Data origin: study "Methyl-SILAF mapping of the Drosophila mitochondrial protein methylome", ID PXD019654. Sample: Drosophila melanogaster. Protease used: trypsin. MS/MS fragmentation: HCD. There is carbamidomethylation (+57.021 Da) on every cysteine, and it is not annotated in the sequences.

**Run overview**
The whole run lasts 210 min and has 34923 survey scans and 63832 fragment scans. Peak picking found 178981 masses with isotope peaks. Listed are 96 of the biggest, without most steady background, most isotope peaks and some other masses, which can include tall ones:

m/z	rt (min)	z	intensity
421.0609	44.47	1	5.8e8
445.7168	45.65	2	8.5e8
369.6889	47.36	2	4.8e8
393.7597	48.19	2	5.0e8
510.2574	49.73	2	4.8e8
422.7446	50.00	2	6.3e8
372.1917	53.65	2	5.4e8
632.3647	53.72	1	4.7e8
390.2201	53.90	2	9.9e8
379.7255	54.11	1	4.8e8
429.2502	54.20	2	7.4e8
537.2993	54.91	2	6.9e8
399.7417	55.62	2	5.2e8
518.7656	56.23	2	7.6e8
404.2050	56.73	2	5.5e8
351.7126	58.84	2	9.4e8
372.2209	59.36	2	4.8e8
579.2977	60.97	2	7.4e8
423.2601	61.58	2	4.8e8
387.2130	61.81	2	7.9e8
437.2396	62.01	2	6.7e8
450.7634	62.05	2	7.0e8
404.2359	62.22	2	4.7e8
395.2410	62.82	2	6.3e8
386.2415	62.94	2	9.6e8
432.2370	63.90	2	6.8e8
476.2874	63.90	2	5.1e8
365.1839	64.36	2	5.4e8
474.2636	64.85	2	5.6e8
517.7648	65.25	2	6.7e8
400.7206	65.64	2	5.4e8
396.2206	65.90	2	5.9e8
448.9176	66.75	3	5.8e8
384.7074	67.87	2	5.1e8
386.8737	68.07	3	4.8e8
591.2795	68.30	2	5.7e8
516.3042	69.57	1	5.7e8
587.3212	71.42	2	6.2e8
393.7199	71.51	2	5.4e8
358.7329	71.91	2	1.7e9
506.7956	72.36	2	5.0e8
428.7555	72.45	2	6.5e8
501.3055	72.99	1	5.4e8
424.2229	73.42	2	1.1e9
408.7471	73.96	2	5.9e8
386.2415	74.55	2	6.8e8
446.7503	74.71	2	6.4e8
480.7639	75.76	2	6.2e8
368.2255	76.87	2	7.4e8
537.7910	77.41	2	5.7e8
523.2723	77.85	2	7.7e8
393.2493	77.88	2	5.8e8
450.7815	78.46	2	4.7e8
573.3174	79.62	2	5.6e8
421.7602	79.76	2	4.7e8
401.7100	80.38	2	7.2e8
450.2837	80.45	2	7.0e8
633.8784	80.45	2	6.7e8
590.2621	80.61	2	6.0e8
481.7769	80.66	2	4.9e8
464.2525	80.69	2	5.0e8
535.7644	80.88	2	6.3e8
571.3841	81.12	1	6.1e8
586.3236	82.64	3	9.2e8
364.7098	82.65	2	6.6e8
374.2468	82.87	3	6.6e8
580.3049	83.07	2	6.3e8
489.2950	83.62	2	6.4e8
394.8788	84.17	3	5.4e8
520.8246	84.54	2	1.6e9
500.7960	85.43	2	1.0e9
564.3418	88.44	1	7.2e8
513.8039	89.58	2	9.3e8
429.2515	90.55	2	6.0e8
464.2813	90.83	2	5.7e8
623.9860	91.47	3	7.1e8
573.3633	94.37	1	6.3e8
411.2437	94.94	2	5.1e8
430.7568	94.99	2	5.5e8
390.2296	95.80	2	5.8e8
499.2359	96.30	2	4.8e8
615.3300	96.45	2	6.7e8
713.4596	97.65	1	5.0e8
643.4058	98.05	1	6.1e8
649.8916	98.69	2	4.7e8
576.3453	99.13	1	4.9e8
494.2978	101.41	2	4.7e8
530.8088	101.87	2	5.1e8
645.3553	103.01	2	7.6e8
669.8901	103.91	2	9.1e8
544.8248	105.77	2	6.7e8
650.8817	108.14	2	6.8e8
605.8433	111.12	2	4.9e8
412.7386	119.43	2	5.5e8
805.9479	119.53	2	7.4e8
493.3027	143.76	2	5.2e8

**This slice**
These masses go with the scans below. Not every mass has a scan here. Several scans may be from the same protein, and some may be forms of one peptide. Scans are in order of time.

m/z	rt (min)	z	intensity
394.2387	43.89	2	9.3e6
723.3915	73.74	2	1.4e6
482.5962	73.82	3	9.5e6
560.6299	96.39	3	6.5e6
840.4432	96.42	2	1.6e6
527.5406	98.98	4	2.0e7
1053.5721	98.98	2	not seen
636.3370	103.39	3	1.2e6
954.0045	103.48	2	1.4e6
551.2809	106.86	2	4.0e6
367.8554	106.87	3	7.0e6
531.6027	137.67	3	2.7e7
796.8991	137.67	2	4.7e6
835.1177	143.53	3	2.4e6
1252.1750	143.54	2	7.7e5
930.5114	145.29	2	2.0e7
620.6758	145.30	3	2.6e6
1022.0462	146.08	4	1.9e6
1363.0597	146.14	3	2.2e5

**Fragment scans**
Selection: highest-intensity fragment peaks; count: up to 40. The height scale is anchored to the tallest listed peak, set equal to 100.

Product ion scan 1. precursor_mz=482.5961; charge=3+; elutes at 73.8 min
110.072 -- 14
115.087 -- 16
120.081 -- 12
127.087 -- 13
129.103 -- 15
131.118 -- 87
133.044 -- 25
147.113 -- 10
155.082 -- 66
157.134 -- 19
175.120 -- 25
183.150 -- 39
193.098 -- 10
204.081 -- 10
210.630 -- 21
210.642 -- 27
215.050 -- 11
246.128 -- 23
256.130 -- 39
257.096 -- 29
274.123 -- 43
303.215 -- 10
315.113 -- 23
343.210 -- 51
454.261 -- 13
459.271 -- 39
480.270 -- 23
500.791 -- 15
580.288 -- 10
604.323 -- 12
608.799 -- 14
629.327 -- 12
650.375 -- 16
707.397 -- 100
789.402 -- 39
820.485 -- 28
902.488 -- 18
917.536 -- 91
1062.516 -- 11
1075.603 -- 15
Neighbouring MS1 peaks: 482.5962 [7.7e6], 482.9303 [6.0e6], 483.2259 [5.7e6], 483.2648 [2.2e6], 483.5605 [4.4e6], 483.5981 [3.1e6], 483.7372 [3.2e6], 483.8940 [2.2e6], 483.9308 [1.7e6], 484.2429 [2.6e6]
Candidates: {"ICPGTPIGGLHPAR": "99%"}
Source protein: NADH dehydrogenase [ubiquinone] 1 alpha subcomplex subunit 9, mitochondrial (ND-39, Q9VPE2)
Peak identities: imm. H (110.072); int PG-CO (127.087); imm. C(cam) (133.044); int PG (155.082); y1 (175.120); a2 (246.128); int PGT (256.130); b2 (274.123); int CPG (315.113); y3 (343.210); y9++ (459.271); y4 (480.270); y10-H2O++ (500.791); y6 (650.375); y7 (707.397); y8 (820.485); y9 (917.536); y11 (1075.603)

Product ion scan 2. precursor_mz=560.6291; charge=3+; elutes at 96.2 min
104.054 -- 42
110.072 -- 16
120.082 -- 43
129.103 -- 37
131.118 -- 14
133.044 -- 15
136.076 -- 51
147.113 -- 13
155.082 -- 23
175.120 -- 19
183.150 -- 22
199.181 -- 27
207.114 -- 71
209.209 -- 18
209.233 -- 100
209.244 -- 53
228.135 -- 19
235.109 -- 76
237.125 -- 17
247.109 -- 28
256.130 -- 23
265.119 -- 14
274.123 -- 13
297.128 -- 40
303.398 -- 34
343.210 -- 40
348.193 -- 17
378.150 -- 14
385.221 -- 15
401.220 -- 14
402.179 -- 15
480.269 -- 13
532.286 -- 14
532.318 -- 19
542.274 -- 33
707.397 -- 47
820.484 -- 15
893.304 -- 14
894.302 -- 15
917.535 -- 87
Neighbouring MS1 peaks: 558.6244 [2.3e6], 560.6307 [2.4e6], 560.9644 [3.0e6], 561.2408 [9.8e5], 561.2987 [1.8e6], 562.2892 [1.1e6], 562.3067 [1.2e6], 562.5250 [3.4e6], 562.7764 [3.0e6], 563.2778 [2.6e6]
Relative to scan 1, this peptide measures about 234.10 Da heavier. Shared peaks include scan 1's y1, y3, y4, y7, y8 and y9.
Candidates: {"SFICPGTPIGGLHPAR": "99%"}
Source protein: NADH dehydrogenase [ubiquinone] 1 alpha subcomplex subunit 9, mitochondrial (ND-39, Q9VPE2)
Peak identities: imm. H (110.072); imm. F (120.082); imm. C(cam) (133.044); y1 (175.120); a2 (207.114); int IGG (228.135); b2 (235.109); int PGT (256.130); y3 (343.210); b3 (348.193); y4 (480.269); y7 (707.397); y8 (820.484); y9 (917.535)

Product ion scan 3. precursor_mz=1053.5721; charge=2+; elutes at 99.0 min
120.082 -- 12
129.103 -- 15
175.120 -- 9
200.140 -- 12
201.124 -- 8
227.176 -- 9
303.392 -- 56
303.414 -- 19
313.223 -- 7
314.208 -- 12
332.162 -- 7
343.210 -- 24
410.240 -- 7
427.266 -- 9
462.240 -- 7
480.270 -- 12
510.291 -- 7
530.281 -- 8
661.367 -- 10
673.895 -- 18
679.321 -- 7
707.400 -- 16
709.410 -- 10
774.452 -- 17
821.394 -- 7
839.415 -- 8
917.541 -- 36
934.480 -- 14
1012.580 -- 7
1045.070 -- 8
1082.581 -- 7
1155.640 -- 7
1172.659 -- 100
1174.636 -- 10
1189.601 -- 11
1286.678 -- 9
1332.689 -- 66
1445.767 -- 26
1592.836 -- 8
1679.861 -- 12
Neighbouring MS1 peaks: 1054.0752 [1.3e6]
Relative to scan 2, the neutral mass is about 426.26 Da heavier. Shared peaks include scan 2's y1, y3, y4, y7 and y9. Moved by the same mass: that scan's b2 to 661.367 (b6 here), b3 to 774.452 (b7 here).
Candidates: {"AKLNSFICPGTPIGGLHPAR": "99%"}
Source protein: NADH dehydrogenase [ubiquinone] 1 alpha subcomplex subunit 9, mitochondrial (ND-39, Q9VPE2)
Peak identities: imm. F (120.082); y1 (175.120); b2 (200.140); b3 (313.223); y3 (343.210); b4-NH3 (410.240); b4 (427.266); int LNSF (462.240); y4 (480.270); b6 (661.367); y7 (707.400); b7 (774.452); y9 (917.541); b8 (934.480); precursor-NH3++ (1045.070); y12-NH3 (1155.640); y12 (1172.659); b11 (1189.601); b12 (1286.678); y13 (1332.689); y14 (1445.767); y15 (1592.836); y16 (1679.861)

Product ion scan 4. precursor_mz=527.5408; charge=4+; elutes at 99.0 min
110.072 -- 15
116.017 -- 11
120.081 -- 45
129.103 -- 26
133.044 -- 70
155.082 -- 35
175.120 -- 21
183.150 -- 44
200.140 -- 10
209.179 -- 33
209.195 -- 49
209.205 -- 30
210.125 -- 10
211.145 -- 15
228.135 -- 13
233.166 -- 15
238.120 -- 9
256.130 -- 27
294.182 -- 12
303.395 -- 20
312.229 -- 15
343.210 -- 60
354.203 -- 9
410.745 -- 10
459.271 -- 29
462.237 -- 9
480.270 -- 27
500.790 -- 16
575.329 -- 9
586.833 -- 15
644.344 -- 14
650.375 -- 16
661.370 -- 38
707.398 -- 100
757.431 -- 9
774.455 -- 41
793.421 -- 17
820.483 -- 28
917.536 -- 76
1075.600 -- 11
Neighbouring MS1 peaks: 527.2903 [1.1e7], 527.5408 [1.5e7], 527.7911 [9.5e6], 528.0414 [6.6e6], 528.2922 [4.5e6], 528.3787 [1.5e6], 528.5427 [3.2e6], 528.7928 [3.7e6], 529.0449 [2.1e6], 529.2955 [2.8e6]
Candidates: {"AKLNSFICPGTPIGGLHPAR as its M+1 isotope": "99%"}
Source protein: NADH dehydrogenase [ubiquinone] 1 alpha subcomplex subunit 9, mitochondrial (ND-39, Q9VPE2)
Peak identities: imm. H (110.072); imm. F (120.081); imm. C(cam) (133.044); int PG (155.082); y1 (175.120); int PI-CO (183.150); b2 (200.140); int PI (211.145); int LN (228.135); int PGT-H2O (238.120); int PGT (256.130); y3 (343.210); y7++ (354.203); y8++ (410.745); y9++ (459.271); int LNSF (462.237); y4 (480.270); y10-H2O++ (500.790); int PIGGLH (575.329); y12++ (586.833); b6-NH3 (644.344); y6 (650.375); b6 (661.370); y7 (707.398); b7-NH3 (757.431); b7 (774.455); y8 (820.483); y9 (917.536); y11 (1075.600)

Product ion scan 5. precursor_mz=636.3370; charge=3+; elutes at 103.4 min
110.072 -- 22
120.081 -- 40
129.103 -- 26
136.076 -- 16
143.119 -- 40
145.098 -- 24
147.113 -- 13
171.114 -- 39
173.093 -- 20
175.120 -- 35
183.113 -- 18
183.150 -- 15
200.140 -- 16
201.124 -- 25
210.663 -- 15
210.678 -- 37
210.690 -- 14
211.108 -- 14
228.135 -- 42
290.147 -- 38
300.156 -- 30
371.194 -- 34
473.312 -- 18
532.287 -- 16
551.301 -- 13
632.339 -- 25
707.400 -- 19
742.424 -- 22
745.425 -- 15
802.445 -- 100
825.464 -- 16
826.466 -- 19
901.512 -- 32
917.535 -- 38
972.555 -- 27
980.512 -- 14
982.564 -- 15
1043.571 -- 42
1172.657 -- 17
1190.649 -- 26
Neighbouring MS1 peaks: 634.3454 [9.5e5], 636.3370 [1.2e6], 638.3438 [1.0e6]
Against scan 3, this peptide measures about 199.14 Da lighter. Recurring here: scan 3's y1, y7, y9 and y12.
Candidates: {"LNSFICPGTPIGGLHPAR": "90%"}
Source protein: NADH dehydrogenase [ubiquinone] 1 alpha subcomplex subunit 9, mitochondrial (ND-39, Q9VPE2)
Peak identities: imm. H (110.072); imm. F (120.081); y1 (175.120); a2 (200.140); b2-NH3 (211.108); b2 (228.135); y7 (707.400); y9 (917.535); y12 (1172.657)

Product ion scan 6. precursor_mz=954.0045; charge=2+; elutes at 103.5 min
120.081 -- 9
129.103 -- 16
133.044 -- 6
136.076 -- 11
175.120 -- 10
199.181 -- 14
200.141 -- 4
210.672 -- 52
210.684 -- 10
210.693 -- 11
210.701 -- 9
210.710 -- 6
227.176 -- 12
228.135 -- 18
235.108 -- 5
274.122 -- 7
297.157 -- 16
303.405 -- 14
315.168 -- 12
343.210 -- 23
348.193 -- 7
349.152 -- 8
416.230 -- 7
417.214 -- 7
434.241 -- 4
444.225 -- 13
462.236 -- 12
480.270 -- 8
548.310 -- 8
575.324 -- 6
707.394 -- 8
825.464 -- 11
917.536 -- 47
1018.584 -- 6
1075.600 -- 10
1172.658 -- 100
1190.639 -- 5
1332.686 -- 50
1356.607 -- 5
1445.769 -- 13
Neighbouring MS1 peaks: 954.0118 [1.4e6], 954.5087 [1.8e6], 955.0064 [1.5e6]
Same neutral mass as scan 5, at another charge and at about the same time. The peaks in common include that scan's b2, y1, y7, y9 and y12.
Candidates: {"LNSFICPGTPIGGLHPAR": "99%"}
Source protein: NADH dehydrogenase [ubiquinone] 1 alpha subcomplex subunit 9, mitochondrial (ND-39, Q9VPE2)
Peak identities: imm. F (120.081); imm. C(cam) (133.044); y1 (175.120); a2 (200.141); b2 (228.135); int SF (235.108); int IC (274.122); b3-H2O (297.157); b3 (315.168); y3 (343.210); int SFI (348.193); int NSF (349.152); a4 (434.241); b4-H2O (444.225); b4 (462.236); y4 (480.270); b5 (575.324); y7 (707.394); y9 (917.536); y10 (1018.584); y11 (1075.600); y12 (1172.658); y13 (1332.686); y14 (1445.769)

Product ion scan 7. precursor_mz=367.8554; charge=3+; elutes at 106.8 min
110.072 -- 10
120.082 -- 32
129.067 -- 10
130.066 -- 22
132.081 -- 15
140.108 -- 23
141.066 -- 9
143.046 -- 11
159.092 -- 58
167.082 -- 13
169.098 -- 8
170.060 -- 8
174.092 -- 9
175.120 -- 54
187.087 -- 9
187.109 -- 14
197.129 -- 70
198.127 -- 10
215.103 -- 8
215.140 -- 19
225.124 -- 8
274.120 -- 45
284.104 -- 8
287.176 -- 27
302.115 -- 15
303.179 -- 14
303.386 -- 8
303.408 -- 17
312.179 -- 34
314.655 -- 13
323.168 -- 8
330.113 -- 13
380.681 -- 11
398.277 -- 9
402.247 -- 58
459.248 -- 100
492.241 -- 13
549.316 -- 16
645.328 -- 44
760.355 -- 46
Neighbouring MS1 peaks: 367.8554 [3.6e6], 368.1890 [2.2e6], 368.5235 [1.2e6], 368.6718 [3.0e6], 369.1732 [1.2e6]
Candidates: {"ELVDWFHR": "99%"}
Source protein: NADH dehydrogenase [ubiquinone] 1 alpha subcomplex subunit 9, mitochondrial (ND-39, Q9VPE2)
Peak identities: imm. H (110.072); imm. F (120.082); imm. W (159.092); y1 (175.120); int VD-CO (187.109); int VD (215.103); a2 (215.140); b2-H2O (225.124); int DW-CO (274.120); int DW (302.115); y2 (312.179); y4-NH3++ (314.655); y4++ (323.168); y5++ (380.681); y3 (459.248); y4 (645.328); y5 (760.355)

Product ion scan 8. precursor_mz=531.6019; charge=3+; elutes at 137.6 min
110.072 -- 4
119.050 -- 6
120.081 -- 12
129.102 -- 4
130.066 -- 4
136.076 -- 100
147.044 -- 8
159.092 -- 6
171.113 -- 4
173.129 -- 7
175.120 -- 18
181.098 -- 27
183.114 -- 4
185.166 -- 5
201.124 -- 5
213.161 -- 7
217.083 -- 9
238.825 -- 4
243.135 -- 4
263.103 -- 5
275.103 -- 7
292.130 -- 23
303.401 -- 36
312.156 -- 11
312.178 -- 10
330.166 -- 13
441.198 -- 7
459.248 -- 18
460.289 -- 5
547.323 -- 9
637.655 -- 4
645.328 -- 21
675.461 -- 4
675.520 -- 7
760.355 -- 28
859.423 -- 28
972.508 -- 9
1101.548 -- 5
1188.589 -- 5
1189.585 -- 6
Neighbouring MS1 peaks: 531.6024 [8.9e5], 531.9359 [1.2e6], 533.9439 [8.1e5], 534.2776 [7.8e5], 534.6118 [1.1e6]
Against scan 7, this peptide measures about 491.24 Da heavier. The peaks in common include that scan's y1, y2, y3, y4 and y5.
Candidates: {"YQLSELVDWFHR": "99%"}
Source protein: NADH dehydrogenase [ubiquinone] 1 alpha subcomplex subunit 9, mitochondrial (ND-39, Q9VPE2)
Peak identities: imm. H (110.072); imm. F (120.081); imm. Y (136.076); imm. W (159.092); int LS-CO (173.129); y1 (175.120); int LS-H2O (183.114); int LV-CO (185.166); int LS (201.124); int LV (213.161); int SE (217.083); int EL (243.135); b2-NH3 (275.103); b2 (292.130); int LSE-H2O (312.156); y2 (312.178); int LSE (330.166); y3 (459.248); y4 (645.328); y5 (760.355); y6 (859.423); y7 (972.508); y8 (1101.548); y9 (1188.589); y9 isotope (1189.585)

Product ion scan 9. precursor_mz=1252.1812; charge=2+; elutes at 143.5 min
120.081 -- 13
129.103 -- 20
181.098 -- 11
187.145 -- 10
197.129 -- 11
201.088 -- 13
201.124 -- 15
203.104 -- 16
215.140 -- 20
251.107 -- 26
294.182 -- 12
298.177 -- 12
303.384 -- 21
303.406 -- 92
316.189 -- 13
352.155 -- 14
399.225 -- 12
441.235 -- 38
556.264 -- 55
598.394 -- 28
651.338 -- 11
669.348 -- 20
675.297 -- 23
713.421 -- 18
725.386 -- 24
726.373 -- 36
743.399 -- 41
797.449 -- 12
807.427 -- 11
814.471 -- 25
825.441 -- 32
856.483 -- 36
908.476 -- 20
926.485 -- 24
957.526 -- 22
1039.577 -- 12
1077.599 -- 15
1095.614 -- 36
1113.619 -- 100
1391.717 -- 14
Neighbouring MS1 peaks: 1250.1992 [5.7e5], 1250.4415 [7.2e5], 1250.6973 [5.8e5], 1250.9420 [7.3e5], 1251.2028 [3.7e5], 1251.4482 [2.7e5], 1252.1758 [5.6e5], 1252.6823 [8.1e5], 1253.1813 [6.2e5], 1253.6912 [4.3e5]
Candidates: {"EAVTDKVLTGVPTLEDLGVTLTTM": "90%"}
Source protein: NADH dehydrogenase [ubiquinone] 1 alpha subcomplex subunit 9, mitochondrial (ND-39, Q9VPE2)
Peak identities: b2 (201.088); y2 (251.107); int VPT (298.177); int TLT (316.189); y3 (352.155); int PTLE (441.235); int PTLED (556.264); int PTLEDL (669.348); b7-H2O (725.386); b7-NH3 (726.373); b7 (743.399); b8 (856.483); b9 (957.526); b11-H2O (1095.614); b11 (1113.619)

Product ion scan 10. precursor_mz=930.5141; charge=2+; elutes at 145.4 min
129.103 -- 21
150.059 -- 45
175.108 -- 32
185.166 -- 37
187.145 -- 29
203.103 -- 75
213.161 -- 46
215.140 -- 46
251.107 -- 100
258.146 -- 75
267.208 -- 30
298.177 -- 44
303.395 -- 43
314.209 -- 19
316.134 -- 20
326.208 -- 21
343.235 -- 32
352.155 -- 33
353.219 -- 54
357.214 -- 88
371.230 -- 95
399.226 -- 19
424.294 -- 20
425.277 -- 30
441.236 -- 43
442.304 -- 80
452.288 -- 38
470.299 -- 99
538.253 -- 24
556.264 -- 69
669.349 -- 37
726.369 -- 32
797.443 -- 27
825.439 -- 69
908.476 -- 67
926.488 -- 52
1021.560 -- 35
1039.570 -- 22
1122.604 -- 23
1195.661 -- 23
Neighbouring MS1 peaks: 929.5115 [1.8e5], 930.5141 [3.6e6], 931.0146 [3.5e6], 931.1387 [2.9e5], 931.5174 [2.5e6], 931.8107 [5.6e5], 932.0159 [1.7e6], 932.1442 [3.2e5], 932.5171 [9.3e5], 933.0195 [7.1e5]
Candidates: {"VLTGVPTLEDLGVTLTTM": "90%"}
Source protein: NADH dehydrogenase [ubiquinone] 1 alpha subcomplex subunit 9, mitochondrial (ND-39, Q9VPE2)
Peak identities: y1 (150.059); a2 (185.166); b2 (213.161); y2 (251.107); int TGV (258.146); int VPT (298.177); b3 (314.209); a4 (343.235); y3 (352.155); b4-H2O (353.219); b4 (371.230); int PTLE (441.236); a5 (442.304); b5-H2O (452.288); b5 (470.299); int PTLED (556.264); int PTLEDL (669.349); b12 (1195.661)

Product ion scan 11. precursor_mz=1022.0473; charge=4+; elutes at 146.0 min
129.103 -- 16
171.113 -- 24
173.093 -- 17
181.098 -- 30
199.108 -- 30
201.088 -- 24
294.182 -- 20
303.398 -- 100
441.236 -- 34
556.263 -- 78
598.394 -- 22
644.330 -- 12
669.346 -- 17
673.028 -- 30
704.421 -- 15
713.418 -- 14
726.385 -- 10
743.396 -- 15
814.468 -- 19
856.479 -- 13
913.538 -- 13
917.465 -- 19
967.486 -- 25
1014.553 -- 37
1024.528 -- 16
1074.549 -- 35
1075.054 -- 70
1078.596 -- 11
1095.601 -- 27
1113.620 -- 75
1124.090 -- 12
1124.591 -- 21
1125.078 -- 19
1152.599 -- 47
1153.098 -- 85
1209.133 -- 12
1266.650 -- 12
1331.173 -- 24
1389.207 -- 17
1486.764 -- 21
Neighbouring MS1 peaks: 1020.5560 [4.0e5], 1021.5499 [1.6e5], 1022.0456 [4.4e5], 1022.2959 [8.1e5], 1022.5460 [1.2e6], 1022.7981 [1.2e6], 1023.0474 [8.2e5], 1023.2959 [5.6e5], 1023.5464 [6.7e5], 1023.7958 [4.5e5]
Relative to scan 9, the neutral mass is about 1581.81 Da heavier. Shared peaks include that scan's b2, b7, b8 and b11.
Candidates: {"EAVTDKVLTGVPTLEDLGVTLTTMEQQVPWELRPYR": "90%"}
Source protein: NADH dehydrogenase [ubiquinone] 1 alpha subcomplex subunit 9, mitochondrial (ND-39, Q9VPE2)
Peak identities: a2 (173.093); b2 (201.088); int PTLE (441.236); int PTLED (556.263); b6 (644.330); int PTLEDL (669.346); y5 (704.421); b7 (743.396); b8 (856.479); y15++ (967.486); b10 (1014.553); y26+++ (1024.528); y17++ (1074.549); y17++ isotope (1075.054); b11-H2O (1095.601); b11 (1113.620); y18++ (1124.090); y18++ isotope (1124.591); y19++ (1152.599); y19++ isotope (1153.098); y20++ (1209.133); y21++ (1266.650); y22++ (1331.173); y25++ (1486.764)

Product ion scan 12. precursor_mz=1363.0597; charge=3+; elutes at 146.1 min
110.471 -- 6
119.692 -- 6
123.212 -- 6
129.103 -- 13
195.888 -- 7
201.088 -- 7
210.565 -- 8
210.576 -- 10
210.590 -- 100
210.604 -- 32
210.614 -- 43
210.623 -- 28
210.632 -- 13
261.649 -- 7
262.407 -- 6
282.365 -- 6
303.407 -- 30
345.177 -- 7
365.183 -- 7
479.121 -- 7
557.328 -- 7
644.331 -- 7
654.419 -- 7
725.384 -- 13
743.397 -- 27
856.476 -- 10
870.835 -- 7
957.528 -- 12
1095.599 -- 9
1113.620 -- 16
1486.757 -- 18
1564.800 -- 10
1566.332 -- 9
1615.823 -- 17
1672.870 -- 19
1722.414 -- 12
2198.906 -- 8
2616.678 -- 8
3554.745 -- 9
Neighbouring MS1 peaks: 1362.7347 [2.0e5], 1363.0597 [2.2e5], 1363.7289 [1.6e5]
Candidates: {"EAVTDKVLTGVPTLEDLGVTLTTMEQQVPWELRPYR as its M+2 isotope": "60%"}
Source protein: NADH dehydrogenase [ubiquinone] 1 alpha subcomplex subunit 9, mitochondrial (ND-39, Q9VPE2), if the peptide is right
Peak identities: b2 (201.088); int TDK (345.177); b6 (644.331); b7-H2O (725.384); b7 (743.397); b8 (856.476); b9 (957.528); b11-H2O (1095.599); b11 (1113.620); y25++ (1486.757); y27++ (1564.800)

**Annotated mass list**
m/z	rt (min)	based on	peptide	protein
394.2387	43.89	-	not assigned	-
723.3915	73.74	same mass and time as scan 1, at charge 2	ICPGTPIGGLHPAR	ND-39
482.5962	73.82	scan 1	ICPGTPIGGLHPAR	ND-39
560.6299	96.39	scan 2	SFICPGTPIGGLHPAR	ND-39
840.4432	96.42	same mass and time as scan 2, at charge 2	SFICPGTPIGGLHPAR	ND-39
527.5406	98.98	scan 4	AKLNSFICPGTPIGGLHPAR as its M+1 isotope	ND-39
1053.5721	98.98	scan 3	AKLNSFICPGTPIGGLHPAR	ND-39
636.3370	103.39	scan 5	LNSFICPGTPIGGLHPAR	ND-39
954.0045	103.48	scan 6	LNSFICPGTPIGGLHPAR	ND-39
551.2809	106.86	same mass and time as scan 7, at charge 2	ELVDWFHR	ND-39
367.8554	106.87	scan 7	ELVDWFHR	ND-39
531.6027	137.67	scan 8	YQLSELVDWFHR	ND-39
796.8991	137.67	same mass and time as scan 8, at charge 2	YQLSELVDWFHR	ND-39
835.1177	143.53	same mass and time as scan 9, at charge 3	EAVTDKVLTGVPTLEDLGVTLTTM	ND-39
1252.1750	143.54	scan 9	EAVTDKVLTGVPTLEDLGVTLTTM	ND-39
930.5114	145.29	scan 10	VLTGVPTLEDLGVTLTTM	ND-39
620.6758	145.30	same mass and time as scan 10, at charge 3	VLTGVPTLEDLGVTLTTM	ND-39
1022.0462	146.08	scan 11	EAVTDKVLTGVPTLEDLGVTLTTMEQQVPWELRPYR	ND-39
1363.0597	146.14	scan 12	EAVTDKVLTGVPTLEDLGVTLTTMEQQVPWELRPYR as its M+2 isotope (uncertain)	ND-39, if the peptide is right

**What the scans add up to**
- Scans 1, 2, 3, 4, 5, 6, 7, 8, 9, 10 and 11: 9 peptides of NADH dehydrogenase [ubiquinone] 1 alpha subcomplex subunit 9, mitochondrial (ND-39, Q9VPE2). These scans cover residues 290-301, 327-346 and 350-385 of its 416 residues. Scan 12 may belong here too.